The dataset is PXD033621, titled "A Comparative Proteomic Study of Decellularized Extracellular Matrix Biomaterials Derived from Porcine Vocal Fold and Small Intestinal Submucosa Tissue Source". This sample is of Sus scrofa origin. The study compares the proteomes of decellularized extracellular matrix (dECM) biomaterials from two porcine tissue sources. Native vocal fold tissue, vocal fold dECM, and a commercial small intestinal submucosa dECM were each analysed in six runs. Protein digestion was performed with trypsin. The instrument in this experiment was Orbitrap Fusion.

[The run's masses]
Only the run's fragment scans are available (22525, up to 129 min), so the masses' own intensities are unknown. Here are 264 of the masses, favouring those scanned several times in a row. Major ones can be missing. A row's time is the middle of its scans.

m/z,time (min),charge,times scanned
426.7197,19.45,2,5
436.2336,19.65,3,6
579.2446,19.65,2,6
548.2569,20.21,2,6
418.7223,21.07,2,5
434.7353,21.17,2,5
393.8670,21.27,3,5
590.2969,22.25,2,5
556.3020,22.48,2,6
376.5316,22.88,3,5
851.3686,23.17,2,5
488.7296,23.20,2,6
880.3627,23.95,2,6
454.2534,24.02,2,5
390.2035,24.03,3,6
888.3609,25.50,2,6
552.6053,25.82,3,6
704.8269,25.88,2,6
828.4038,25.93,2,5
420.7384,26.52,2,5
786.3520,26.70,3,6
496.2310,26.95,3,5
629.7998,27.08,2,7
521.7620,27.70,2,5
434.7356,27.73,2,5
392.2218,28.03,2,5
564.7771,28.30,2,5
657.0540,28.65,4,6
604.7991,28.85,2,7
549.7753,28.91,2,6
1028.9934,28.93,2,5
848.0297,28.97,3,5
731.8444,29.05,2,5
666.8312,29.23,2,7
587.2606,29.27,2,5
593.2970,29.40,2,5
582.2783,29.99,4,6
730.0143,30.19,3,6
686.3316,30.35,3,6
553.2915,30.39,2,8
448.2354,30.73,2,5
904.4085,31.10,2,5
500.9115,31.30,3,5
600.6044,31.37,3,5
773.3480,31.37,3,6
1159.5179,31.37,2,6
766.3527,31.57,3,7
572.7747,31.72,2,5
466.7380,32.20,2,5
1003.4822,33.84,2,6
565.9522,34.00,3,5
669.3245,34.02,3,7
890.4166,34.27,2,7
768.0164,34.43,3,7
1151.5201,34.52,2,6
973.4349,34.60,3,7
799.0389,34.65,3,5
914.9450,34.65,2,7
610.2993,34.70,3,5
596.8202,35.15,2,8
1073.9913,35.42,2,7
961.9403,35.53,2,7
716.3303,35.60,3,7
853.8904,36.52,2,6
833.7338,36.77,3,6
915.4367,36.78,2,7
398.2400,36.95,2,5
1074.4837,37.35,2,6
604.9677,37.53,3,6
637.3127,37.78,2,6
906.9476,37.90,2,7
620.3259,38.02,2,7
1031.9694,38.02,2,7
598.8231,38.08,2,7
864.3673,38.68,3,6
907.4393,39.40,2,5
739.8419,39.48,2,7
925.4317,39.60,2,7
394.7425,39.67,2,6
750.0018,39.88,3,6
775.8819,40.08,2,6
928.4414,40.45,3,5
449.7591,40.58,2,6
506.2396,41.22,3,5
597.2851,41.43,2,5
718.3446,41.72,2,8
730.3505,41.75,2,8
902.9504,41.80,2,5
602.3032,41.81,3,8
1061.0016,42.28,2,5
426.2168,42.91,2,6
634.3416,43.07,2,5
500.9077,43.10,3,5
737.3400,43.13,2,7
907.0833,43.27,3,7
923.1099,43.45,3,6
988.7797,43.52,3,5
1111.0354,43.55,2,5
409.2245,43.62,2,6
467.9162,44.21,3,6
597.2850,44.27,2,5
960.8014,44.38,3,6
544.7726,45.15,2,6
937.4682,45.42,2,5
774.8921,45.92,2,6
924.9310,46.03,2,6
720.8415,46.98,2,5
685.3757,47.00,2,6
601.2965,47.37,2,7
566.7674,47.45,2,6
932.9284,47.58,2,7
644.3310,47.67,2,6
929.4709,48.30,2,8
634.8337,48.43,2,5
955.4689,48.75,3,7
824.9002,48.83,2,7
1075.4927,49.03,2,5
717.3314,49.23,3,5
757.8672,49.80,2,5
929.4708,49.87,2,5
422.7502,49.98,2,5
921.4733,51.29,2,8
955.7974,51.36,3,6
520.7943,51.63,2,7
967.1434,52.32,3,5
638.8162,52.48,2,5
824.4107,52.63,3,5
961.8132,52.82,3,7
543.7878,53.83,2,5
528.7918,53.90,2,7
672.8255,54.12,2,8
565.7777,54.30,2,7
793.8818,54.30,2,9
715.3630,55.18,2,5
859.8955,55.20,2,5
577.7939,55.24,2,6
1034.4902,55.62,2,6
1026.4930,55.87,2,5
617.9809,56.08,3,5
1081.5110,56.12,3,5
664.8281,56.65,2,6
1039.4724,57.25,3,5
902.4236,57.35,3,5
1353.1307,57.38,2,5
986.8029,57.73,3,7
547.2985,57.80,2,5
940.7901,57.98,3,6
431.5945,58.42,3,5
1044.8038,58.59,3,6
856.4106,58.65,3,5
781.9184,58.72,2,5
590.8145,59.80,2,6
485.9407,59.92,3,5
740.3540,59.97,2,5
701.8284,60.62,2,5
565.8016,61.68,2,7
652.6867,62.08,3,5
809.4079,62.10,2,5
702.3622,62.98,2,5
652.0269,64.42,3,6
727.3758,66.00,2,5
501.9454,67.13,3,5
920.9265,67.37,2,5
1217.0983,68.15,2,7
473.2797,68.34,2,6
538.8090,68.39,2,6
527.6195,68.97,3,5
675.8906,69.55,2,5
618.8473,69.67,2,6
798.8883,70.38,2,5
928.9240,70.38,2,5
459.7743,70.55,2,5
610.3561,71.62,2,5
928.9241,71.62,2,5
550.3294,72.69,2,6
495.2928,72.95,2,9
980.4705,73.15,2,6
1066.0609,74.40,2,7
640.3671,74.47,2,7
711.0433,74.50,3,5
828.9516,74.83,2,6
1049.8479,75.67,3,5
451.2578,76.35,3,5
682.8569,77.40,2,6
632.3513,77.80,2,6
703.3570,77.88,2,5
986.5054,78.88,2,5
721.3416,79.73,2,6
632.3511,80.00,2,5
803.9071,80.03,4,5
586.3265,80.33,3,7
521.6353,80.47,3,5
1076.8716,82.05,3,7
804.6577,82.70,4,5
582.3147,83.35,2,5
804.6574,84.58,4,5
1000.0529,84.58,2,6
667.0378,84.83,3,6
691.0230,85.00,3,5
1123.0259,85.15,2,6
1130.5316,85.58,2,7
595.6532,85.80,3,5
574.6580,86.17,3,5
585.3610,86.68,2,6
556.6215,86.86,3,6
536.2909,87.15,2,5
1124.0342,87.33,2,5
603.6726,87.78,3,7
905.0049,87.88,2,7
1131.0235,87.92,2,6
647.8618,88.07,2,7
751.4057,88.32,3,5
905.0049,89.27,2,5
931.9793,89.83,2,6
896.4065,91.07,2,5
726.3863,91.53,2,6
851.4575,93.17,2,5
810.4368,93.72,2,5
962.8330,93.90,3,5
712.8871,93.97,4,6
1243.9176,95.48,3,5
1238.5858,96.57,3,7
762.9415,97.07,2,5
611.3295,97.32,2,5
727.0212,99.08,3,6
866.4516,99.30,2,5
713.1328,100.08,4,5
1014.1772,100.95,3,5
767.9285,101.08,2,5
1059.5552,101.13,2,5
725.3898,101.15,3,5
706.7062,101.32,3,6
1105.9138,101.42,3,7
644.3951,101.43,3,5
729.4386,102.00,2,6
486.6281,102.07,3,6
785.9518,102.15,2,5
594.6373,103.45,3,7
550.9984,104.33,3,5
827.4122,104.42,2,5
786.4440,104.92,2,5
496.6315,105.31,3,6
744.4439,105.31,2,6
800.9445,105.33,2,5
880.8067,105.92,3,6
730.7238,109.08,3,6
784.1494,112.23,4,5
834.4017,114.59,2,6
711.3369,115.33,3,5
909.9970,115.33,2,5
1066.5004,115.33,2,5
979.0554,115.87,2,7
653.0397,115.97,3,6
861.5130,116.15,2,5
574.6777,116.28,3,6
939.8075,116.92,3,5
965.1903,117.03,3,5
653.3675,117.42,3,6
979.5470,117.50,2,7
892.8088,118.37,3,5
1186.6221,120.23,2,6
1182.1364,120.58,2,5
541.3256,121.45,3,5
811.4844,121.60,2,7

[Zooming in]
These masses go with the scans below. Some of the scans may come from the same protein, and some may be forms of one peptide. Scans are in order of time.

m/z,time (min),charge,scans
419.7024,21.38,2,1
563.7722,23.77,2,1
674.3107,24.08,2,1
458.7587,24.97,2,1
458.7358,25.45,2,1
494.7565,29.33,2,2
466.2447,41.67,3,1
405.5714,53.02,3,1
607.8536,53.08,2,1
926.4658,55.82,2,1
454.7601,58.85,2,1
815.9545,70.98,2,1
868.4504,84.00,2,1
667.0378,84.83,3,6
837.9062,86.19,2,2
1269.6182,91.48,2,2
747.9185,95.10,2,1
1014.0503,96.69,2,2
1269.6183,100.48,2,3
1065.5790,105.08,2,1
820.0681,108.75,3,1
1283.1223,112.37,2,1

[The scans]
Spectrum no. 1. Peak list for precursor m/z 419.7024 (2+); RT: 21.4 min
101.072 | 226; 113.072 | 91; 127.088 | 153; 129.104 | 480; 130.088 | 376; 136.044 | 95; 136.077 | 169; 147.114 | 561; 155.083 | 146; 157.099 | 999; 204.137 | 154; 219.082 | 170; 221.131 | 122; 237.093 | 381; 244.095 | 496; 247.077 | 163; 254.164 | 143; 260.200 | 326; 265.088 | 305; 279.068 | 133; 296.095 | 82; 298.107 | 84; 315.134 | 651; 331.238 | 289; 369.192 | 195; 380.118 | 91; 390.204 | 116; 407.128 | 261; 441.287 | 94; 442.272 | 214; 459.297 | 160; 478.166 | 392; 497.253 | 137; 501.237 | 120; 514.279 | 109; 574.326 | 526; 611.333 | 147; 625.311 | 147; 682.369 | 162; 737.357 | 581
ID: TM(+31.99)DQALK
ID confidence: good
From: Tropomyosin 2 (TPM2, A0A8D0ZN20)
Peak labels:
101.072 | 226 [imm Q]; 113.072 | 91 [?]; 127.088 | 153 [?]; 129.104 | 480 [y1-H2O]; 130.088 | 376 [y1-NH3]; 136.044 | 95 [?]; 136.077 | 169 [?]; 147.114 | 561 [y1]; 155.083 | 146 [?]; 157.099 | 999 [?]; 204.137 | 154 [?]; 219.082 | 170 [?]; 221.131 | 122 [?]; 237.093 | 381 [a2]; 244.095 | 496 [?]; 247.077 | 163 [b2-H2O]; 254.164 | 143 [?]; 260.200 | 326 [y2]; 265.088 | 305 [b2]; 279.068 | 133 [?]; 296.095 | 82 [?]; 298.107 | 84 [?]; 315.134 | 651 [internal DQA]; 331.238 | 289 [y3]; 369.192 | 195 [?]; 380.118 | 91 [b3]; 390.204 | 116 [?]; 407.128 | 261 [internal M(+31.99)DQ]; 441.287 | 94 [y4-H2O]; 442.272 | 214 [y4-NH3]; 459.297 | 160 [y4]; 478.166 | 392 [internal M(+31.99)DQA]; 497.253 | 137 [?]; 501.237 | 120 [?]; 514.279 | 109 [?]; 574.326 | 526 [y5]; 611.333 | 147 [?]; 625.311 | 147 [?]; 682.369 | 162 [?]; 737.357 | 581 [y6]

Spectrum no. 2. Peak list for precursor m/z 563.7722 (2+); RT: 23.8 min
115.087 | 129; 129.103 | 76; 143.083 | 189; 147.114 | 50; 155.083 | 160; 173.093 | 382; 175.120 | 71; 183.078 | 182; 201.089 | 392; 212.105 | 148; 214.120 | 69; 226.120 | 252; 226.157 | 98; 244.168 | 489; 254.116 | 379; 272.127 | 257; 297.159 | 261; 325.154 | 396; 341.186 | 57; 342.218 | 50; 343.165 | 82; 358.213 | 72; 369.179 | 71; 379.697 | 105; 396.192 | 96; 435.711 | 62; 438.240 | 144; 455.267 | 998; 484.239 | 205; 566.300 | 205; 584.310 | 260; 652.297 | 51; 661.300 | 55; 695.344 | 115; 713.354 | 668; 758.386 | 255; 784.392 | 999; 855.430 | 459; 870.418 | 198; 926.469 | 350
ID: EAAAAEEPNPK
ID confidence: firm
From: Nucleosome assembly protein 1 like 4 (NAP1L4, A0A5G2QGC0)
Peak labels:
115.087 | 129 [internal AA-CO]; 129.103 | 76 [y1-H2O]; 143.083 | 189 [internal AA]; 147.114 | 50 [y1]; 155.083 | 160 [?]; 173.093 | 382 [a2]; 175.120 | 71 [?]; 183.078 | 182 [b2-H2O]; 201.089 | 392 [b2]; 212.105 | 148 [internal PN]; 214.120 | 69 [internal AAA]; 226.120 | 252 [?]; 226.157 | 98 [y2-H2O]; 244.168 | 489 [y2]; 254.116 | 379 [b3-H2O]; 272.127 | 257 [b3]; 297.159 | 261 [?]; 325.154 | 396 [b4-H2O]; 341.186 | 57 [y3-NH3]; 342.218 | 50 [?]; 343.165 | 82 [b4]; 358.213 | 72 [y3]; 369.179 | 71 [?]; 379.697 | 105 [?]; 396.192 | 96 [b5-H2O]; 435.711 | 62 [?]; 438.240 | 144 [y4-NH3]; 455.267 | 998 [y4]; 484.239 | 205 [?]; 566.300 | 205 [y5-H2O]; 584.310 | 260 [y5]; 652.297 | 51 [?]; 661.300 | 55 [?]; 695.344 | 115 [y6-H2O]; 713.354 | 668 [y6]; 758.386 | 255 [?]; 784.392 | 999 [y7]; 855.430 | 459 [y8]; 870.418 | 198 [?]; 926.469 | 350 [y9]

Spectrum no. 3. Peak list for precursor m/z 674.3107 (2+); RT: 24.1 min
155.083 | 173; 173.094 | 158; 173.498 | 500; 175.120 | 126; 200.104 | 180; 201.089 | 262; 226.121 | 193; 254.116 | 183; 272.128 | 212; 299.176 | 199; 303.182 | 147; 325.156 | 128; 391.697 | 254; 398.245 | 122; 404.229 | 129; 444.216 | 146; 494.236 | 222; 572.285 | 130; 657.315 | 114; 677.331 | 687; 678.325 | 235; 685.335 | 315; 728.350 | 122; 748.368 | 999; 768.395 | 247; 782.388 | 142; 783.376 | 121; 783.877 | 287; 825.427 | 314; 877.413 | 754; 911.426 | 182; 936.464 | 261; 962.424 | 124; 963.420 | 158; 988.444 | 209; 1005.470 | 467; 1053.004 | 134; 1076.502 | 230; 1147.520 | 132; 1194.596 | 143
ID: EAAAQEAGTDTAGR
ID confidence: firm
From: Formin like 1 (A0A8D1EST8)
Peak labels:
155.083 | 173 [?]; 173.094 | 158 [a2]; 173.498 | 500 [?]; 175.120 | 126 [y1]; 200.104 | 180 [internal AQ]; 201.089 | 262 [b2]; 226.121 | 193 [?]; 254.116 | 183 [b3-H2O]; 272.128 | 212 [b3]; 299.176 | 199 [?]; 303.182 | 147 [y3]; 325.156 | 128 [b4-H2O]; 391.697 | 254 [?]; 398.245 | 122 [?]; 404.229 | 129 [y4]; 444.216 | 146 [?]; 494.236 | 222 [y10-H2O++]; 572.285 | 130 [?]; 657.315 | 114 [?]; 677.331 | 687 [y7]; 678.325 | 235 [?]; 685.335 | 315 [?]; 728.350 | 122 [?]; 748.368 | 999 [y8]; 768.395 | 247 [?]; 782.388 | 142 [?]; 783.376 | 121 [?]; 783.877 | 287 [?]; 825.427 | 314 [?]; 877.413 | 754 [y9]; 911.426 | 182 [?]; 936.464 | 261 [?]; 962.424 | 124 [?]; 963.420 | 158 [?]; 988.444 | 209 [y10-NH3]; 1005.470 | 467 [y10]; 1053.004 | 134 [?]; 1076.502 | 230 [y11]; 1147.520 | 132 [?]; 1194.596 | 143 [?]

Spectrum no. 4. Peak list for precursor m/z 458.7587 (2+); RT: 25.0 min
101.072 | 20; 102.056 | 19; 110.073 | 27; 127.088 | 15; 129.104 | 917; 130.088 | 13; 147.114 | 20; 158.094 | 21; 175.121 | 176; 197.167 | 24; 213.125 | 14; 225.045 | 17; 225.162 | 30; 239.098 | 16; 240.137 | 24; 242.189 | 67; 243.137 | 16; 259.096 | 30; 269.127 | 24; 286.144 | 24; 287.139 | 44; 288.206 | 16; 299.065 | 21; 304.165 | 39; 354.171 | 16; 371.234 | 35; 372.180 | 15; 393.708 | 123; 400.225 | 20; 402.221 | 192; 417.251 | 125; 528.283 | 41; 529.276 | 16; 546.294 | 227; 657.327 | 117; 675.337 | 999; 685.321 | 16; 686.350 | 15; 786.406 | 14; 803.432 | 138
ID: LKEEIER
ID confidence: good
Peak labels:
101.072 | 20 [?]; 102.056 | 19 [imm E]; 110.073 | 27 [?]; 127.088 | 15 [?]; 129.104 | 917 [?]; 130.088 | 13 [?]; 147.114 | 20 [?]; 158.094 | 21 [y1-NH3]; 175.121 | 176 [y1]; 197.167 | 24 [?]; 213.125 | 14 [?]; 225.045 | 17 [?]; 225.162 | 30 [b2-NH3]; 239.098 | 16 [?]; 240.137 | 24 [?]; 242.189 | 67 [b2]; 243.137 | 16 [internal EI]; 259.096 | 30 [internal EE]; 269.127 | 24 [?]; 286.144 | 24 [?]; 287.139 | 44 [y2-NH3]; 288.206 | 16 [?]; 299.065 | 21 [?]; 304.165 | 39 [y2]; 354.171 | 16 [internal EEI-H2O]; 371.234 | 35 [b3]; 372.180 | 15 [internal EEI]; 393.708 | 123 [y6-NH3++]; 400.225 | 20 [y3-NH3]; 402.221 | 192 [y6++]; 417.251 | 125 [y3]; 528.283 | 41 [y4-H2O]; 529.276 | 16 [?]; 546.294 | 227 [y4]; 657.327 | 117 [y5-H2O]; 675.337 | 999 [y5]; 685.321 | 16 [?]; 686.350 | 15 [?]; 786.406 | 14 [y6-NH3]; 803.432 | 138 [y6]

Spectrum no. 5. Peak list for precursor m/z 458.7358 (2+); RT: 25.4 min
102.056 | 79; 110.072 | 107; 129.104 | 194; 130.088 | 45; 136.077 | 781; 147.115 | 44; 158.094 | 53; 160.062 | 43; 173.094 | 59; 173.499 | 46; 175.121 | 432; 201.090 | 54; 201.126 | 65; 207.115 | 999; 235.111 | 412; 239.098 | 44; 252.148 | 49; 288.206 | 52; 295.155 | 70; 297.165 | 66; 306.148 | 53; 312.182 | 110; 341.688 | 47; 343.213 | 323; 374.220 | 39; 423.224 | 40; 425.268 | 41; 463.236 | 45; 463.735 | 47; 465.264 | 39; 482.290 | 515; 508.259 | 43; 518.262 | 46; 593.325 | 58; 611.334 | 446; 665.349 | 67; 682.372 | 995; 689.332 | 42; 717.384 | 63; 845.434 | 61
ID: AYAEGIHR
ID confidence: firm
From: Citrate synthase, mitochondrial (CS, P00889)
Peak labels:
102.056 | 79 [imm E]; 110.072 | 107 [imm H]; 129.104 | 194 [?]; 130.088 | 45 [?]; 136.077 | 781 [imm Y]; 147.115 | 44 [?]; 158.094 | 53 [y1-NH3]; 160.062 | 43 [?]; 173.094 | 59 [internal AE-CO]; 173.499 | 46 [?]; 175.121 | 432 [y1]; 201.090 | 54 [internal AE]; 201.126 | 65 [?]; 207.115 | 999 [a2]; 235.111 | 412 [b2]; 239.098 | 44 [?]; 252.148 | 49 [?]; 288.206 | 52 [?]; 295.155 | 70 [y2-NH3]; 297.165 | 66 [y5-H2O++]; 306.148 | 53 [b3]; 312.182 | 110 [y2]; 341.688 | 47 [y6++]; 343.213 | 323 [?]; 374.220 | 39 [?]; 423.224 | 40 [y7++]; 425.268 | 41 [y3]; 463.236 | 45 [?]; 463.735 | 47 [?]; 465.264 | 39 [y4-NH3]; 482.290 | 515 [y4]; 508.259 | 43 [?]; 518.262 | 46 [?]; 593.325 | 58 [y5-H2O]; 611.334 | 446 [y5]; 665.349 | 67 [y6-NH3]; 682.372 | 995 [y6]; 689.332 | 42 [?]; 717.384 | 63 [?]; 845.434 | 61 [y7]

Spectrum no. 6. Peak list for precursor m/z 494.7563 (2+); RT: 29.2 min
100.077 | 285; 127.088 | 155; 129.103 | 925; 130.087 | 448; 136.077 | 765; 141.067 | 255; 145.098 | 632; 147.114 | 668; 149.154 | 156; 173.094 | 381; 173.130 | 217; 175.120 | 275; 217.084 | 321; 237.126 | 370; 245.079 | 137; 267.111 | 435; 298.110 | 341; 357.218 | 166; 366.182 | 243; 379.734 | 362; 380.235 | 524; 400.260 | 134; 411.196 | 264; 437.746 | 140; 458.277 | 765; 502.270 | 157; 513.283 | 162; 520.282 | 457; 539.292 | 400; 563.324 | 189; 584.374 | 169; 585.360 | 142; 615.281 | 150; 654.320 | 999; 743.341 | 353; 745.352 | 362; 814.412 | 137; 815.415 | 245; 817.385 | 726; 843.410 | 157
ID: DDIRDQVK
ID confidence: fair
From: Thrombospondin-3 (THBS3, A0A287AK31), if the peptide is right
Peak labels:
100.077 | 285 [?]; 127.088 | 155 [?]; 129.103 | 925 [y1-H2O]; 130.087 | 448 [y1-NH3]; 136.077 | 765 [?]; 141.067 | 255 [?]; 145.098 | 632 [?]; 147.114 | 668 [y1]; 149.154 | 156 [?]; 173.094 | 381 [?]; 173.130 | 217 [?]; 175.120 | 275 [?]; 217.084 | 321 [?]; 237.126 | 370 [?]; 245.079 | 137 [?]; 267.111 | 435 [?]; 298.110 | 341 [?]; 357.218 | 166 [y3-NH3]; 366.182 | 243 [?]; 379.734 | 362 [y6++]; 380.235 | 524 [?]; 400.260 | 134 [?]; 411.196 | 264 [?]; 437.746 | 140 [?]; 458.277 | 765 [?]; 502.270 | 157 [?]; 513.283 | 162 [?]; 520.282 | 457 [?]; 539.292 | 400 [?]; 563.324 | 189 [?]; 584.374 | 169 [?]; 585.360 | 142 [?]; 615.281 | 150 [b5]; 654.320 | 999 [?]; 743.341 | 353 [b6]; 745.352 | 362 [?]; 814.412 | 137 [?]; 815.415 | 245 [?]; 817.385 | 726 [?]; 843.410 | 157 [?]

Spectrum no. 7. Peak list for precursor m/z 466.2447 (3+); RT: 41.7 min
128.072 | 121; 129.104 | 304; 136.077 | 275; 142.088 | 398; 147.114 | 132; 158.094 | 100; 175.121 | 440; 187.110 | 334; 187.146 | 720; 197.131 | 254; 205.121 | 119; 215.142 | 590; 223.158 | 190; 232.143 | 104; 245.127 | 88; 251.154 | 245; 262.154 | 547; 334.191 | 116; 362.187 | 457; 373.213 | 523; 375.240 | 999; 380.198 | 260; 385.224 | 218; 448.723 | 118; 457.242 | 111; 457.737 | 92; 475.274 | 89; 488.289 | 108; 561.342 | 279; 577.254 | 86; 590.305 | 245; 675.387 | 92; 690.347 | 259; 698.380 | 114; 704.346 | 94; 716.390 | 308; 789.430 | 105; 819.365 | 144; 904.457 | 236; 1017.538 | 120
ID: ELHLDNNK(+58.01)LSR
ID confidence: fair
From: Biglycan (A0A481D0A9), if the peptide is right
Peak labels:
128.072 | 121 [?]; 129.104 | 304 [?]; 136.077 | 275 [?]; 142.088 | 398 [?]; 147.114 | 132 [?]; 158.094 | 100 [y1-NH3]; 175.121 | 440 [y1]; 187.110 | 334 [?]; 187.146 | 720 [?]; 197.131 | 254 [?]; 205.121 | 119 [?]; 215.142 | 590 [a2]; 223.158 | 190 [internal LH-CO]; 232.143 | 104 [?]; 245.127 | 88 [y2-NH3]; 251.154 | 245 [internal LH]; 262.154 | 547 [y2]; 334.191 | 116 [?]; 362.187 | 457 [b3-H2O]; 373.213 | 523 [?]; 375.240 | 999 [y3]; 380.198 | 260 [b3]; 385.224 | 218 [?]; 448.723 | 118 [?]; 457.242 | 111 [?]; 457.737 | 92 [?]; 475.274 | 89 [b4-H2O]; 488.289 | 108 [?]; 561.342 | 279 [y4]; 577.254 | 86 [?]; 590.305 | 245 [b5-H2O]; 675.387 | 92 [y5]; 690.347 | 259 [?]; 698.380 | 114 [?]; 704.346 | 94 [b6-H2O]; 716.390 | 308 [?]; 789.430 | 105 [y6]; 819.365 | 144 [b7-NH3]; 904.457 | 236 [y7]; 1017.538 | 120 [y8]

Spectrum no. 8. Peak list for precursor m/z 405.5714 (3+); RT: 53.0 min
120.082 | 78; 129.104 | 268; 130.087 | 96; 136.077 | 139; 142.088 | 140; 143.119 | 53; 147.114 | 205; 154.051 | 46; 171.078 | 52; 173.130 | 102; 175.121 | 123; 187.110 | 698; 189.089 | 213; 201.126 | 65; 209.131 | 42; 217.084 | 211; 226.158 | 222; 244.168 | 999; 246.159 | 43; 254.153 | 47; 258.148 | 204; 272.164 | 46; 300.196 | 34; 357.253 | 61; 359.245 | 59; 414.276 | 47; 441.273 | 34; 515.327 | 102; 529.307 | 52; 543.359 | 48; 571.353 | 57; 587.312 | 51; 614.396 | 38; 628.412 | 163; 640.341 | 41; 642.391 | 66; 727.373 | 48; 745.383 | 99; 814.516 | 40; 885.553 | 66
ID: ISEAK(+58.01)LTGIPK
ID confidence: fair
From: Biglycan (A0A481D0A9), if the peptide is right
Peak labels:
120.082 | 78 [?]; 129.104 | 268 [y1-H2O]; 130.087 | 96 [y1-NH3]; 136.077 | 139 [?]; 142.088 | 140 [?]; 143.119 | 53 [?]; 147.114 | 205 [y1]; 154.051 | 46 [?]; 171.078 | 52 [?]; 173.130 | 102 [a2]; 175.121 | 123 [?]; 187.110 | 698 [?]; 189.089 | 213 [?]; 201.126 | 65 [b2]; 209.131 | 42 [?]; 217.084 | 211 [?]; 226.158 | 222 [y2-H2O]; 244.168 | 999 [y2]; 246.159 | 43 [?]; 254.153 | 47 [internal LTG-H2O]; 258.148 | 204 [?]; 272.164 | 46 [internal LTG]; 300.196 | 34 [?]; 357.253 | 61 [y3]; 359.245 | 59 [?]; 414.276 | 47 [y4]; 441.273 | 34 [?]; 515.327 | 102 [y5]; 529.307 | 52 [?]; 543.359 | 48 [?]; 571.353 | 57 [?]; 587.312 | 51 [b5]; 614.396 | 38 [?]; 628.412 | 163 [y6]; 640.341 | 41 [?]; 642.391 | 66 [?]; 727.373 | 48 [?]; 745.383 | 99 [?]; 814.516 | 40 [y7]; 885.553 | 66 [y8]

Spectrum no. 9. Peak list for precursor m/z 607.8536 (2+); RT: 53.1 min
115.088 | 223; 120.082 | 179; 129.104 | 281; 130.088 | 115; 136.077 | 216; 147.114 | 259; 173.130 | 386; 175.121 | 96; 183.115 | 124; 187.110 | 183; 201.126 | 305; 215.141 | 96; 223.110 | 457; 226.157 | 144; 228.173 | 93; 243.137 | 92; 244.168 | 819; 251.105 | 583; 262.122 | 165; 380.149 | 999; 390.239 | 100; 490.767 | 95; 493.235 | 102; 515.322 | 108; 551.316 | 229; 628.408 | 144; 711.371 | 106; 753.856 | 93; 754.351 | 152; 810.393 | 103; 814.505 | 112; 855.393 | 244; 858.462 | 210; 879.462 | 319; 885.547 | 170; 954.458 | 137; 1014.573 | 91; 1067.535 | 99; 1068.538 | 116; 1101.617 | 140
ID: ISEAK(+58.01)LTGIPK
ID confidence: fair
From: Biglycan (A0A481D0A9), if the peptide is right
Peak labels:
115.088 | 223 [?]; 120.082 | 179 [?]; 129.104 | 281 [y1-H2O]; 130.088 | 115 [y1-NH3]; 136.077 | 216 [?]; 147.114 | 259 [y1]; 173.130 | 386 [a2]; 175.121 | 96 [?]; 183.115 | 124 [b2-H2O]; 187.110 | 183 [?]; 201.126 | 305 [b2]; 215.141 | 96 [?]; 223.110 | 457 [?]; 226.157 | 144 [y2-H2O]; 228.173 | 93 [?]; 243.137 | 92 [?]; 244.168 | 819 [y2]; 251.105 | 583 [?]; 262.122 | 165 [?]; 380.149 | 999 [?]; 390.239 | 100 [?]; 490.767 | 95 [?]; 493.235 | 102 [?]; 515.322 | 108 [y5]; 551.316 | 229 [y10++]; 628.408 | 144 [y6]; 711.371 | 106 [?]; 753.856 | 93 [?]; 754.351 | 152 [?]; 810.393 | 103 [?]; 814.505 | 112 [y7]; 855.393 | 244 [?]; 858.462 | 210 [b8]; 879.462 | 319 [?]; 885.547 | 170 [y8]; 954.458 | 137 [?]; 1014.573 | 91 [y9]; 1067.535 | 99 [?]; 1068.538 | 116 [?]; 1101.617 | 140 [y10]

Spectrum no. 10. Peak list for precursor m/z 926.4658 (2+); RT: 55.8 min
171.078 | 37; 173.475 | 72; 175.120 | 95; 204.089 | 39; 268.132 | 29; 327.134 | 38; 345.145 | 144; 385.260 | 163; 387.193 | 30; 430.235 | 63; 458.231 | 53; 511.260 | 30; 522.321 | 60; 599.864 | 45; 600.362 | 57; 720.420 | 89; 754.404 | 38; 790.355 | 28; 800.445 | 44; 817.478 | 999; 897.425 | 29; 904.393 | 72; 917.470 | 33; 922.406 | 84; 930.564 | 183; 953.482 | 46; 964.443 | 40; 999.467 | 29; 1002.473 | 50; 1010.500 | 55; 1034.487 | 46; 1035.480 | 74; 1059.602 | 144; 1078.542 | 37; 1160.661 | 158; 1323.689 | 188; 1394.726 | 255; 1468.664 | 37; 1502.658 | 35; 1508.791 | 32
ID: AASDIAM(+31.99)TELPPTHPIR
ID confidence: good
From: 14-3-3 protein epsilon (CRK, A0A8D0U348)
Peak labels:
171.078 | 37 [?]; 173.475 | 72 [?]; 175.120 | 95 [y1]; 204.089 | 39 [?]; 268.132 | 29 [?]; 327.134 | 38 [b4-H2O]; 345.145 | 144 [b4]; 385.260 | 163 [y3]; 387.193 | 30 [internal ASDI]; 430.235 | 63 [a5]; 458.231 | 53 [b5]; 511.260 | 30 [b6-H2O]; 522.321 | 60 [y4]; 599.864 | 45 [?]; 600.362 | 57 [?]; 720.420 | 89 [y6]; 754.404 | 38 [y13++]; 790.355 | 28 [?]; 800.445 | 44 [y7-NH3]; 817.478 | 999 [y7]; 897.425 | 29 [?]; 904.393 | 72 [?]; 917.470 | 33 [precursor-H2O++]; 922.406 | 84 [?]; 930.564 | 183 [y8]; 953.482 | 46 [?]; 964.443 | 40 [?]; 999.467 | 29 [?]; 1002.473 | 50 [?]; 1010.500 | 55 [?]; 1034.487 | 46 [?]; 1035.480 | 74 [b10]; 1059.602 | 144 [y9]; 1078.542 | 37 [?]; 1160.661 | 158 [y10]; 1323.689 | 188 [y11]; 1394.726 | 255 [y12]; 1468.664 | 37 [?]; 1502.658 | 35 [?]; 1508.791 | 32 [?]

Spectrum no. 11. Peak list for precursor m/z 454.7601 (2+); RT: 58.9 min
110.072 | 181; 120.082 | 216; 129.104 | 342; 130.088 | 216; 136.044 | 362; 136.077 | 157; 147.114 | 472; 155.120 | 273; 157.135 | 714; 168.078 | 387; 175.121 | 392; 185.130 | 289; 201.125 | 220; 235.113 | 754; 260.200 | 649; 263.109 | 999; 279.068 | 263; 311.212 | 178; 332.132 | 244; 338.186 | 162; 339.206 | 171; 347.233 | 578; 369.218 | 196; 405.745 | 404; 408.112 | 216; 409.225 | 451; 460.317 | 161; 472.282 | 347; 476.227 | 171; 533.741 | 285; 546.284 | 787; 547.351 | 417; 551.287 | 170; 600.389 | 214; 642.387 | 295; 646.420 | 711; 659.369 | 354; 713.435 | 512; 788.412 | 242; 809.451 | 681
ID: VM(+31.99)VSISLK
ID confidence: good
From: Arp2/3 complex 34 kDa subunit (ARPC2, A0A4X1UM70)
Peak labels:
110.072 | 181 [?]; 120.082 | 216 [?]; 129.104 | 342 [y1-H2O]; 130.088 | 216 [y1-NH3]; 136.044 | 362 [?]; 136.077 | 157 [?]; 147.114 | 472 [y1]; 155.120 | 273 [?]; 157.135 | 714 [?]; 168.078 | 387 [?]; 175.121 | 392 [?]; 185.130 | 289 [?]; 201.125 | 220 [?]; 235.113 | 754 [a2]; 260.200 | 649 [y2]; 263.109 | 999 [b2]; 279.068 | 263 [?]; 311.212 | 178 [?]; 332.132 | 244 [?]; 338.186 | 162 [?]; 339.206 | 171 [?]; 347.233 | 578 [y3]; 369.218 | 196 [?]; 405.745 | 404 [?]; 408.112 | 216 [?]; 409.225 | 451 [?]; 460.317 | 161 [y4]; 472.282 | 347 [?]; 476.227 | 171 [?]; 533.741 | 285 [?]; 546.284 | 787 [?]; 547.351 | 417 [y5]; 551.287 | 170 [?]; 600.389 | 214 [?]; 642.387 | 295 [?]; 646.420 | 711 [y6]; 659.369 | 354 [?]; 713.435 | 512 [?]; 788.412 | 242 [?]; 809.451 | 681 [y7]

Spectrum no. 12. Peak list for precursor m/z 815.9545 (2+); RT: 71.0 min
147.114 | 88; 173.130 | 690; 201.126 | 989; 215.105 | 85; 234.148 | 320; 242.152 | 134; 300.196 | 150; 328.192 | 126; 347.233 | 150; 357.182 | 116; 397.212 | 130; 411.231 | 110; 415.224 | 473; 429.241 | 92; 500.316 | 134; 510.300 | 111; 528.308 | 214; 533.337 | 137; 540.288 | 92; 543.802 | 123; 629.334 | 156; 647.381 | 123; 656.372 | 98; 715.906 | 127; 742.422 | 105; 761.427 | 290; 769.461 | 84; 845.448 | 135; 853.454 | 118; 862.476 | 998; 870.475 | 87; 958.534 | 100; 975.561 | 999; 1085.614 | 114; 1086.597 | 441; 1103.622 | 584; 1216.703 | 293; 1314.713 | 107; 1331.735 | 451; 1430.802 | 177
ID: SLVDLQLTNNK(+58.01)ISK
ID confidence: fair
From: Lumican (LUM, A0A8D1H059), if the peptide is right
Peak labels:
147.114 | 88 [y1]; 173.130 | 690 [a2]; 201.126 | 989 [b2]; 215.105 | 85 [internal VD]; 234.148 | 320 [y2]; 242.152 | 134 [internal LQ]; 300.196 | 150 [b3]; 328.192 | 126 [internal LVD]; 347.233 | 150 [y3]; 357.182 | 116 [internal DLQ]; 397.212 | 130 [b4-H2O]; 411.231 | 110 [?]; 415.224 | 473 [b4]; 429.241 | 92 [?]; 500.316 | 134 [a5]; 510.300 | 111 [b5-H2O]; 528.308 | 214 [b5]; 533.337 | 137 [y4]; 540.288 | 92 [?]; 543.802 | 123 [y9-NH3++]; 629.334 | 156 [?]; 647.381 | 123 [y5]; 656.372 | 98 [b6]; 715.906 | 127 [y12++]; 742.422 | 105 [?]; 761.427 | 290 [y6]; 769.461 | 84 [b7]; 845.448 | 135 [y7-NH3]; 853.454 | 118 [?]; 862.476 | 998 [y7]; 870.475 | 87 [?]; 958.534 | 100 [y8-NH3]; 975.561 | 999 [y8]; 1085.614 | 114 [y9-H2O]; 1086.597 | 441 [y9-NH3]; 1103.622 | 584 [y9]; 1216.703 | 293 [y10]; 1314.713 | 107 [y11-NH3]; 1331.735 | 451 [y11]; 1430.802 | 177 [y12]

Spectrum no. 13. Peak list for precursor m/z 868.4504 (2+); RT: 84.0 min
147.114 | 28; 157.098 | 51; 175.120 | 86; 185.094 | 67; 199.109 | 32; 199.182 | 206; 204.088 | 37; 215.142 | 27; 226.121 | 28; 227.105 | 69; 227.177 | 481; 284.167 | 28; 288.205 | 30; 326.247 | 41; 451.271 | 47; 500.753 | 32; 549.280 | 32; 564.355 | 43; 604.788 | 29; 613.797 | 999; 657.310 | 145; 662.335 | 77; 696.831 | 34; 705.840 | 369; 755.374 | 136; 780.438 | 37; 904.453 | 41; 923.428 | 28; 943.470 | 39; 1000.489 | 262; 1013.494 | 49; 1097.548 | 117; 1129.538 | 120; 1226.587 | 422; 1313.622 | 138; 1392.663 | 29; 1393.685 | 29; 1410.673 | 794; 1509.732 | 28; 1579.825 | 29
ID: LLVPSPEGM(+31.99)SEIYLR
ID confidence: good
From: PH domain-containing protein (A0A8D1EYF9)
Peak labels:
147.114 | 28 [?]; 157.098 | 51 [internal PS-CO]; 175.120 | 86 [y1]; 185.094 | 67 [internal PS]; 199.109 | 32 [internal PE-CO]; 199.182 | 206 [a2]; 204.088 | 37 [?]; 215.142 | 27 [?]; 226.121 | 28 [?]; 227.105 | 69 [internal PE]; 227.177 | 481 [b2]; 284.167 | 28 [?]; 288.205 | 30 [y2]; 326.247 | 41 [b3]; 451.271 | 47 [y3]; 500.753 | 32 [y8++]; 549.280 | 32 [?]; 564.355 | 43 [y4]; 604.788 | 29 [y10-H2O++]; 613.797 | 999 [y10++]; 657.310 | 145 [y11++]; 662.335 | 77 [?]; 696.831 | 34 [y12-H2O++]; 705.840 | 369 [y12++]; 755.374 | 136 [y13++]; 780.438 | 37 [y6]; 904.453 | 41 [?]; 923.428 | 28 [?]; 943.470 | 39 [y7]; 1000.489 | 262 [y8]; 1013.494 | 49 [?]; 1097.548 | 117 [?]; 1129.538 | 120 [y9]; 1226.587 | 422 [y10]; 1313.622 | 138 [y11]; 1392.663 | 29 [y12-H2O]; 1393.685 | 29 [?]; 1410.673 | 794 [y12]; 1509.732 | 28 [y13]; 1579.825 | 29 [?]

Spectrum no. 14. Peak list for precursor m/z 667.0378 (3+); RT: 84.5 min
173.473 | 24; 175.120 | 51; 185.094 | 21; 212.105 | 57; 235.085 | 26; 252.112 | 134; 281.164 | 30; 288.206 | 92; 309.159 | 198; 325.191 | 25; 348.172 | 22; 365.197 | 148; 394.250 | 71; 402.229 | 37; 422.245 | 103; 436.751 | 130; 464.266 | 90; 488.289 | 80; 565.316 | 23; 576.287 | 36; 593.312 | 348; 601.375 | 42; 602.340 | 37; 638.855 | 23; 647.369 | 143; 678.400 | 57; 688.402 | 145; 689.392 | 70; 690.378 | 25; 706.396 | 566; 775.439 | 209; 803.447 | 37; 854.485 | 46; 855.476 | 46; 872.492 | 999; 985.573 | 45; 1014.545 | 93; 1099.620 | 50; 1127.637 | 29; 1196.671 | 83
ID: NHLVEIPPNLPSSLAELR
ID confidence: firm
From: Biglycan (A0A481D0A9)
Peak labels:
173.473 | 24 [?]; 175.120 | 51 [y1]; 185.094 | 21 [internal PS]; 212.105 | 57 [internal PN]; 235.085 | 26 [b2-NH3]; 252.112 | 134 [b2]; 281.164 | 30 [?]; 288.206 | 92 [y2]; 309.159 | 198 [internal PPN]; 325.191 | 25 [internal PNL]; 348.172 | 22 [b3-NH3]; 365.197 | 148 [b3]; 394.250 | 71 [?]; 402.229 | 37 [b7++]; 422.245 | 103 [internal IPPN]; 436.751 | 130 [y8++]; 464.266 | 90 [b4]; 488.289 | 80 [y4]; 565.316 | 23 [a5]; 576.287 | 36 [b5-NH3]; 593.312 | 348 [b5]; 601.375 | 42 [y5]; 602.340 | 37 [?]; 638.855 | 23 [y12-NH3++]; 647.369 | 143 [y12++]; 678.400 | 57 [a6]; 688.402 | 145 [y6]; 689.392 | 70 [?]; 690.378 | 25 [?]; 706.396 | 566 [b6]; 775.439 | 209 [y7]; 803.447 | 37 [b7]; 854.485 | 46 [y8-H2O]; 855.476 | 46 [y8-NH3]; 872.492 | 999 [y8]; 985.573 | 45 [y9]; 1014.545 | 93 [b9]; 1099.620 | 50 [y10]; 1127.637 | 29 [b10]; 1196.671 | 83 [y11]

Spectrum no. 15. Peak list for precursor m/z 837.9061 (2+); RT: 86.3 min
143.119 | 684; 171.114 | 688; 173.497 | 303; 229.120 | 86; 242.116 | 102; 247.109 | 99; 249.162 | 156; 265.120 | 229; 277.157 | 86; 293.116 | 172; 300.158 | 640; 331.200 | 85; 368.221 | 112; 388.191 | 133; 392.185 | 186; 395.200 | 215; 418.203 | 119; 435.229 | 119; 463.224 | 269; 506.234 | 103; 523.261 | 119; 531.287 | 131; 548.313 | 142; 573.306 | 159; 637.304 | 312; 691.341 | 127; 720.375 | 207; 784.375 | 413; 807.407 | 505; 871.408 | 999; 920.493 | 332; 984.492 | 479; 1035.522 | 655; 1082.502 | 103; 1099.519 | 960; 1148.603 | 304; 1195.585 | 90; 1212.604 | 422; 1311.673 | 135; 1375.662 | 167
ID: GLEYLDLSFNQM(+15.99)TK
ID confidence: firm
From: Lumican (LUM, A0A8D1H059)
Peak labels:
143.119 | 684 [a2]; 171.114 | 688 [b2]; 173.497 | 303 [?]; 229.120 | 86 [internal LD]; 242.116 | 102 [?]; 247.109 | 99 [?]; 249.162 | 156 [internal YL-CO]; 265.120 | 229 [internal EY-CO]; 277.157 | 86 [internal YL]; 293.116 | 172 [internal EY]; 300.158 | 640 [b3]; 331.200 | 85 [y3-CH4SO]; 368.221 | 112 [?]; 388.191 | 133 [?]; 392.185 | 186 [internal YLD]; 395.200 | 215 [y3]; 418.203 | 119 [?]; 435.229 | 119 [a4]; 463.224 | 269 [b4]; 506.234 | 103 [y4-NH3]; 523.261 | 119 [y4]; 531.287 | 131 [?]; 548.313 | 142 [?]; 573.306 | 159 [y5-CH4SO]; 637.304 | 312 [y5]; 691.341 | 127 [b6]; 720.375 | 207 [y6-CH4SO]; 784.375 | 413 [y6]; 807.407 | 505 [y7-CH4SO]; 871.408 | 999 [y7]; 920.493 | 332 [y8-CH4SO]; 984.492 | 479 [y8]; 1035.522 | 655 [y9-CH4SO]; 1082.502 | 103 [y9-NH3]; 1099.519 | 960 [y9]; 1148.603 | 304 [y10-CH4SO]; 1195.585 | 90 [y10-NH3]; 1212.604 | 422 [y10]; 1311.673 | 135 [y11-CH4SO]; 1375.662 | 167 [y11]

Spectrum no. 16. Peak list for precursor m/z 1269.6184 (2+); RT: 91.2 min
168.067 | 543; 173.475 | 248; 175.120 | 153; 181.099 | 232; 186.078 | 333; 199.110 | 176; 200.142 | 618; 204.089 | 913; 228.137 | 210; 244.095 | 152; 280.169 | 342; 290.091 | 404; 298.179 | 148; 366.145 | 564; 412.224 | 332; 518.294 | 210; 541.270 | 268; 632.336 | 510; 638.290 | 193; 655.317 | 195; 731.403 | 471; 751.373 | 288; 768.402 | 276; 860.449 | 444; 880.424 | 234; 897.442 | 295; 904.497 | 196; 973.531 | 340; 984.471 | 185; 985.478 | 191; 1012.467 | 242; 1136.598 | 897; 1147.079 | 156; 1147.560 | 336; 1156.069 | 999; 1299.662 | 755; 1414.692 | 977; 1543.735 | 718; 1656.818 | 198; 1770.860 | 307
ID: NIPTVNENLEN(+0.98)YYLEVNELEK
ID confidence: firm
From: Lumican (LUM, A0A8D1H059)
Peak labels:
168.067 | 543 [?]; 173.475 | 248 [?]; 175.120 | 153 [?]; 181.099 | 232 [internal PT-H2O]; 186.078 | 333 [?]; 199.110 | 176 [internal PT]; 200.142 | 618 [a2]; 204.089 | 913 [?]; 228.137 | 210 [b2]; 244.095 | 152 [internal NE]; 280.169 | 342 [internal PTV-H2O]; 290.091 | 404 [?]; 298.179 | 148 [internal PTV]; 366.145 | 564 [?]; 412.224 | 332 [internal PTVN]; 518.294 | 210 [?]; 541.270 | 268 [internal PTVNE]; 632.336 | 510 [y5]; 638.290 | 193 [?]; 655.317 | 195 [internal PTVNEN]; 731.403 | 471 [y6]; 751.373 | 288 [b7-NH3]; 768.402 | 276 [b7]; 860.449 | 444 [y7]; 880.424 | 234 [?]; 897.442 | 295 [?]; 904.497 | 196 [?]; 973.531 | 340 [y8]; 984.471 | 185 [?]; 985.478 | 191 [?]; 1012.467 | 242 [?]; 1136.598 | 897 [y9]; 1147.079 | 156 [?]; 1147.560 | 336 [y19-NH3++]; 1156.069 | 999 [y19++]; 1299.662 | 755 [y10]; 1414.692 | 977 [y11]; 1543.735 | 718 [y12]; 1656.818 | 198 [y13]; 1770.860 | 307 [y14]

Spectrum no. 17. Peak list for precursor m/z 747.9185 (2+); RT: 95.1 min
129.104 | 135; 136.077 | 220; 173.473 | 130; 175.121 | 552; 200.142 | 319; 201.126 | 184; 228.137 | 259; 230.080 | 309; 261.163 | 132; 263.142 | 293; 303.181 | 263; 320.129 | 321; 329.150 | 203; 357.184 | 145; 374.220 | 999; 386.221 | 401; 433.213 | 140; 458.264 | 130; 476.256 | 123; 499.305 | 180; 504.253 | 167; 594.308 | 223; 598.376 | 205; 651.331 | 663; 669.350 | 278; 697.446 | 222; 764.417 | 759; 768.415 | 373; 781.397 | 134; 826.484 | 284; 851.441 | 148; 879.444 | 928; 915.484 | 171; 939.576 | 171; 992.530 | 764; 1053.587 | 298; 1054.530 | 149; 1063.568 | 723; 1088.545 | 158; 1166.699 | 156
ID: DNVLNLEVVLPGGR
ID confidence: firm
From: Probable D-lactate dehydrogenase, mitochondrial (A0A481CI88)
Peak labels:
129.104 | 135 [?]; 136.077 | 220 [?]; 173.473 | 130 [?]; 175.121 | 552 [y1]; 200.142 | 319 [?]; 201.126 | 184 [?]; 228.137 | 259 [?]; 230.080 | 309 [b2]; 261.163 | 132 [?]; 263.142 | 293 [?]; 303.181 | 263 [?]; 320.129 | 321 [?]; 329.150 | 203 [b3]; 357.184 | 145 [internal NLE]; 374.220 | 999 [?]; 386.221 | 401 [y4]; 433.213 | 140 [?]; 458.264 | 130 [?]; 476.256 | 123 [?]; 499.305 | 180 [y5]; 504.253 | 167 [?]; 594.308 | 223 [?]; 598.376 | 205 [y6]; 651.331 | 663 [?]; 669.350 | 278 [?]; 697.446 | 222 [y7]; 764.417 | 759 [?]; 768.415 | 373 [?]; 781.397 | 134 [?]; 826.484 | 284 [y8]; 851.441 | 148 [?]; 879.444 | 928 [?]; 915.484 | 171 [?]; 939.576 | 171 [y9]; 992.530 | 764 [?]; 1053.587 | 298 [?]; 1054.530 | 149 [?]; 1063.568 | 723 [?]; 1088.545 | 158 [?]; 1166.699 | 156 [y11]

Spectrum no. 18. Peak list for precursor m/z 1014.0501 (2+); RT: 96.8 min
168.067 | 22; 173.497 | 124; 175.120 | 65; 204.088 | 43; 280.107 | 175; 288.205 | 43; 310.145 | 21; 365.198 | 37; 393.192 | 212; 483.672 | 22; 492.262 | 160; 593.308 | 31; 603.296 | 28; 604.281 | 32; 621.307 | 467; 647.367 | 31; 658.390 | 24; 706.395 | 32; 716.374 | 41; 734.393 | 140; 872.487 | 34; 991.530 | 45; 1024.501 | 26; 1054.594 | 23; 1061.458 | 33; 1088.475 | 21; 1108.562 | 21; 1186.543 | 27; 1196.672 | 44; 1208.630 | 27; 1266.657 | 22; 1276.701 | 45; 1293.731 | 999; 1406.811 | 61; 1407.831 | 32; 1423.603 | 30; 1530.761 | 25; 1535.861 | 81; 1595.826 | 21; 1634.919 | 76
Relative to scan 14, this peptide measures about 27.99 Da heavier. Shared peaks include scan 14's y1, y2, y8, y11 and y12++. Shifted by that mass: scan 14's b2 to 280.11, b3 to 393.19, b4 to 492.26, b5 to 621.31, b6 to 734.39.
ID: (+27.99)-NHLVEIPPNLPSSLAELR
ID confidence: good
From: Biglycan (A0A481D0A9)
Peak labels:
168.067 | 22 [?]; 173.497 | 124 [?]; 175.120 | 65 [y1]; 204.088 | 43 [?]; 280.107 | 175 [b2]; 288.205 | 43 [y2]; 310.145 | 21 [?]; 365.198 | 37 [a3]; 393.192 | 212 [b3]; 483.672 | 22 [?]; 492.262 | 160 [b4]; 593.308 | 31 [a5]; 603.296 | 28 [b5-H2O]; 604.281 | 32 [b5-NH3]; 621.307 | 467 [b5]; 647.367 | 31 [y12++]; 658.390 | 24 [?]; 706.395 | 32 [a6]; 716.374 | 41 [b6-H2O]; 734.393 | 140 [b6]; 872.487 | 34 [y8]; 991.530 | 45 [?]; 1024.501 | 26 [?]; 1054.594 | 23 [?]; 1061.458 | 33 [?]; 1088.475 | 21 [?]; 1108.562 | 21 [?]; 1186.543 | 27 [?]; 1196.672 | 44 [y11]; 1208.630 | 27 [?]; 1266.657 | 22 [?]; 1276.701 | 45 [y12-NH3]; 1293.731 | 999 [y12]; 1406.811 | 61 [y13]; 1407.831 | 32 [?]; 1423.603 | 30 [?]; 1530.761 | 25 [?]; 1535.861 | 81 [y14]; 1595.826 | 21 [?]; 1634.919 | 76 [y15]

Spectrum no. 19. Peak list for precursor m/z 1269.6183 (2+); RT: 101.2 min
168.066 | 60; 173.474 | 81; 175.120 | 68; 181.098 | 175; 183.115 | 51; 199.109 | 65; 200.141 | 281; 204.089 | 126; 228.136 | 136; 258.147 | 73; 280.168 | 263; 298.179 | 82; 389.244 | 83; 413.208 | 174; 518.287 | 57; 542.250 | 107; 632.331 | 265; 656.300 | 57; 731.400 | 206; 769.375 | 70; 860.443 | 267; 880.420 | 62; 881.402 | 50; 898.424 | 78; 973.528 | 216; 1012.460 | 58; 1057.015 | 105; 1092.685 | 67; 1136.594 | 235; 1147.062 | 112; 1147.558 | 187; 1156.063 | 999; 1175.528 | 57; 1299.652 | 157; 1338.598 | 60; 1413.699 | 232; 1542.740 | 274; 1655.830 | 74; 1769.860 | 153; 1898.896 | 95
The same precursor as scan 16, but 10 min later. A modification may sit on another residue here, which would move the fragments between the two sites. Recurring here: that scan's b2, y5, y6, y7, y8, y9, y10 and y19++.
ID: NIPTVN(+0.98)ENLENYYLEVNELEK
ID confidence: good
From: Lumican (LUM, A0A8D1H059)
Peak labels:
168.066 | 60 [?]; 173.474 | 81 [?]; 175.120 | 68 [?]; 181.098 | 175 [internal PT-H2O]; 183.115 | 51 [?]; 199.109 | 65 [internal PT]; 200.141 | 281 [a2]; 204.089 | 126 [?]; 228.136 | 136 [b2]; 258.147 | 73 [y2-H2O]; 280.168 | 263 [internal PTV-H2O]; 298.179 | 82 [internal PTV]; 389.244 | 83 [y3]; 413.208 | 174 [internal PTVN(+0.98)]; 518.287 | 57 [y4]; 542.250 | 107 [internal PTVN(+0.98)E]; 632.331 | 265 [y5]; 656.300 | 57 [?]; 731.400 | 206 [y6]; 769.375 | 70 [b7]; 860.443 | 267 [y7]; 880.420 | 62 [?]; 881.402 | 50 [?]; 898.424 | 78 [?]; 973.528 | 216 [y8]; 1012.460 | 58 [?]; 1057.015 | 105 [y17++]; 1092.685 | 67 [?]; 1136.594 | 235 [y9]; 1147.062 | 112 [y19-H2O++]; 1147.558 | 187 [y19-NH3++]; 1156.063 | 999 [y19++]; 1175.528 | 57 [?]; 1299.652 | 157 [y10]; 1338.598 | 60 [?]; 1413.699 | 232 [y11]; 1542.740 | 274 [y12]; 1655.830 | 74 [y13]; 1769.860 | 153 [y14]; 1898.896 | 95 [?]

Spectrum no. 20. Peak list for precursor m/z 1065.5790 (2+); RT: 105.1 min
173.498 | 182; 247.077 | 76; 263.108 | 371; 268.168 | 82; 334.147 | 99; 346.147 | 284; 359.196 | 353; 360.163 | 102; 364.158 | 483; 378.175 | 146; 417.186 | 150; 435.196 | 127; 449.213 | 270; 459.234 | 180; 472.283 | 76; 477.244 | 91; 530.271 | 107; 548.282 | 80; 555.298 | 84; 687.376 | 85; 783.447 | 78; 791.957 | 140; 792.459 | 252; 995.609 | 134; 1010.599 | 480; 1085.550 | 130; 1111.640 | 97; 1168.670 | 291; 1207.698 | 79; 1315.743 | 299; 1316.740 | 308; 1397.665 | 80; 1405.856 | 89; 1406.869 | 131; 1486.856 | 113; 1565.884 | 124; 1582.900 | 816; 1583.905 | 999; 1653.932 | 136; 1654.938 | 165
ID: VM(+31.99)TIAPGLFGTPLLNTLPDK
ID confidence: good
From: 3-hydroxyacyl-CoA dehydrogenase type-2 (HSD17B10, A0A8D1WB63)
Peak labels:
173.498 | 182 [?]; 247.077 | 76 [?]; 263.108 | 371 [b2]; 268.168 | 82 [internal PGL]; 334.147 | 99 [?]; 346.147 | 284 [b3-H2O]; 359.196 | 353 [y3]; 360.163 | 102 [internal M(+31.99)TI-H2O]; 364.158 | 483 [b3]; 378.175 | 146 [internal M(+31.99)TI]; 417.186 | 150 [?]; 435.196 | 127 [?]; 449.213 | 270 [internal M(+31.99)TIA]; 459.234 | 180 [b4-H2O]; 472.283 | 76 [y4]; 477.244 | 91 [b4]; 530.271 | 107 [b5-H2O]; 548.282 | 80 [b5]; 555.298 | 84 [?]; 687.376 | 85 [y6]; 783.447 | 78 [y15-NH3++]; 791.957 | 140 [y15++]; 792.459 | 252 [y15++ isotope]; 995.609 | 134 [?]; 1010.599 | 480 [y9]; 1085.550 | 130 [?]; 1111.640 | 97 [y10]; 1168.670 | 291 [y11]; 1207.698 | 79 [?]; 1315.743 | 299 [y12]; 1316.740 | 308 [y12 isotope]; 1397.665 | 80 [?]; 1405.856 | 89 [?]; 1406.869 | 131 [?]; 1486.856 | 113 [?]; 1565.884 | 124 [y15-NH3]; 1582.900 | 816 [y15]; 1583.905 | 999 [y15 isotope]; 1653.932 | 136 [y16]; 1654.938 | 165 [y16 isotope]

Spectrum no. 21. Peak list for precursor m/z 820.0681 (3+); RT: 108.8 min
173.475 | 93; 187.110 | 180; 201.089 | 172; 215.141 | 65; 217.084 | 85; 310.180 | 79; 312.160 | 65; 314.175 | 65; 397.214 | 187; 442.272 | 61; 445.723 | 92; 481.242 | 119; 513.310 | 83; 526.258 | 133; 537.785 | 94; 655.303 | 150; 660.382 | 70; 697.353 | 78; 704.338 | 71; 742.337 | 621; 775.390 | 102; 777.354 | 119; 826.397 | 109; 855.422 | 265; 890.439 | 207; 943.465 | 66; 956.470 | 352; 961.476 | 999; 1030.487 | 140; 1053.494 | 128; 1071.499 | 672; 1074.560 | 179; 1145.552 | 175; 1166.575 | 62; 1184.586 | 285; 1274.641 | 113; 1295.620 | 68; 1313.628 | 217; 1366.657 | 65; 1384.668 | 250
ID: LAK(+58.01)AAFDDAIAELDTLSEESYK
ID confidence: fair
From: 14-3-3 protein epsilon (CRK, A0A8D0U348), if the peptide is right
Peak labels:
173.475 | 93 [?]; 187.110 | 180 [?]; 201.089 | 172 [internal AE]; 215.141 | 65 [internal TL]; 217.084 | 85 [internal DT]; 310.180 | 79 [y2]; 312.160 | 65 [?]; 314.175 | 65 [internal IAE]; 397.214 | 187 [y3]; 442.272 | 61 [b4]; 445.723 | 92 [b8++]; 481.242 | 119 [b9++]; 513.310 | 83 [b5]; 526.258 | 133 [y4]; 537.785 | 94 [b10++]; 655.303 | 150 [y5]; 660.382 | 70 [b6]; 697.353 | 78 [?]; 704.338 | 71 [?]; 742.337 | 621 [y6]; 775.390 | 102 [?]; 777.354 | 119 [?]; 826.397 | 109 [?]; 855.422 | 265 [y7]; 890.439 | 207 [b8]; 943.465 | 66 [b9-H2O]; 956.470 | 352 [y8]; 961.476 | 999 [b9]; 1030.487 | 140 [?]; 1053.494 | 128 [y9-H2O]; 1071.499 | 672 [y9]; 1074.560 | 179 [b10]; 1145.552 | 175 [?]; 1166.575 | 62 [y10-H2O]; 1184.586 | 285 [y10]; 1274.641 | 113 [b12]; 1295.620 | 68 [y11-H2O]; 1313.628 | 217 [y11]; 1366.657 | 65 [y12-H2O]; 1384.668 | 250 [y12]

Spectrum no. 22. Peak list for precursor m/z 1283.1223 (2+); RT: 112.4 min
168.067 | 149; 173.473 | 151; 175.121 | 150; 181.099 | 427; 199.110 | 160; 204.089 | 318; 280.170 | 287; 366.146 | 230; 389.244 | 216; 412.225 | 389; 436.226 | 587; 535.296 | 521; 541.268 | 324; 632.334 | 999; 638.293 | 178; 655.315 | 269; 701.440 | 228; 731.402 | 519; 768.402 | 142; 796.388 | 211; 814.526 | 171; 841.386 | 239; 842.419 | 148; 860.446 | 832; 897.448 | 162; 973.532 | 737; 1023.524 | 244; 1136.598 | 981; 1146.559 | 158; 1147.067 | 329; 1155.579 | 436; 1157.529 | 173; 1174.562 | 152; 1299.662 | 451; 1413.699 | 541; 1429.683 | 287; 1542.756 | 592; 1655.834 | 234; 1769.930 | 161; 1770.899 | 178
Compared with scan 16, this peptide measures about 27.01 Da heavier. Shared peaks include that scan's y5, y6, y7, y8, y9 and y10.
ID: (+27.99)-NIPTVNENLENYYLEVNELEK
ID confidence: good
From: Lumican (LUM, A0A8D1H059)
Peak labels:
168.067 | 149 [?]; 173.473 | 151 [?]; 175.121 | 150 [?]; 181.099 | 427 [internal PT-H2O]; 199.110 | 160 [internal PT]; 204.089 | 318 [?]; 280.170 | 287 [?]; 366.146 | 230 [?]; 389.244 | 216 [y3]; 412.225 | 389 [internal PTVN]; 436.226 | 587 [b4-H2O]; 535.296 | 521 [b5-H2O]; 541.268 | 324 [internal PTVNE]; 632.334 | 999 [y5]; 638.293 | 178 [?]; 655.315 | 269 [internal PTVNEN]; 701.440 | 228 [?]; 731.402 | 519 [y6]; 768.402 | 142 [a7]; 796.388 | 211 [b7]; 814.526 | 171 [?]; 841.386 | 239 [?]; 842.419 | 148 [?]; 860.446 | 832 [y7]; 897.448 | 162 [?]; 973.532 | 737 [y8]; 1023.524 | 244 [b9]; 1136.598 | 981 [y9]; 1146.559 | 158 [y19-H2O++]; 1147.067 | 329 [y19-NH3++]; 1155.579 | 436 [y19++]; 1157.529 | 173 [?]; 1174.562 | 152 [?]; 1299.662 | 451 [y10]; 1413.699 | 541 [y11]; 1429.683 | 287 [b12]; 1542.756 | 592 [y12]; 1655.834 | 234 [y13]; 1769.930 | 161 [?]; 1770.899 | 178 [?]

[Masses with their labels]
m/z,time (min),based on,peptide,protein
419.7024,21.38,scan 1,TM(+31.99)DQALK,TPM2
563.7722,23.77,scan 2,EAAAAEEPNPK,NAP1L4
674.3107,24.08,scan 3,EAAAQEAGTDTAGR,Formin like 1 (A0A8D1EST8)
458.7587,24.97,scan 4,LKEEIER,-
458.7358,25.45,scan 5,AYAEGIHR,CS
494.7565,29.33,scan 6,DDIRDQVK (uncertain),"THBS3, if the peptide is right"
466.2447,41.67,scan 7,ELHLDNNK(+58.01)LSR (uncertain),"Biglycan (A0A481D0A9), if the peptide is right"
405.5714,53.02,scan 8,ISEAK(+58.01)LTGIPK (uncertain),"Biglycan (A0A481D0A9), if the peptide is right"
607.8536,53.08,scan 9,ISEAK(+58.01)LTGIPK (uncertain),"Biglycan (A0A481D0A9), if the peptide is right"
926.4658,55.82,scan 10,AASDIAM(+31.99)TELPPTHPIR,CRK
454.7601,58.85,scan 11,VM(+31.99)VSISLK,ARPC2
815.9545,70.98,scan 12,SLVDLQLTNNK(+58.01)ISK (uncertain),"LUM, if the peptide is right"
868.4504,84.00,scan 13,LLVPSPEGM(+31.99)SEIYLR,PH domain-containing protein (A0A8D1EYF9)
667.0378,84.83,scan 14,NHLVEIPPNLPSSLAELR,Biglycan (A0A481D0A9)
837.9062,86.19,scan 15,GLEYLDLSFNQM(+15.99)TK,LUM
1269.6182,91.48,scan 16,NIPTVNENLEN(+0.98)YYLEVNELEK,LUM
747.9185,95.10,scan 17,DNVLNLEVVLPGGR,"Probable D-lactate dehydrogenase, mitochondrial (A0A481CI88)"
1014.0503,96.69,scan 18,(+27.99)-NHLVEIPPNLPSSLAELR,Biglycan (A0A481D0A9)
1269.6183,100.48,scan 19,NIPTVN(+0.98)ENLENYYLEVNELEK,LUM
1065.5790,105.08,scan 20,VM(+31.99)TIAPGLFGTPLLNTLPDK,HSD17B10
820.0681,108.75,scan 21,LAK(+58.01)AAFDDAIAELDTLSEESYK (uncertain),"CRK, if the peptide is right"
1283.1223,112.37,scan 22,(+27.99)-NIPTVNENLENYYLEVNELEK,LUM

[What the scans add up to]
- Scans 15, 16, 19 and 22: 2 peptides of Lumican (LUM, A0A8D1H059). These scans cover residues 197-210 and 280-300 of its 350 residues. Scan 12 may belong here too.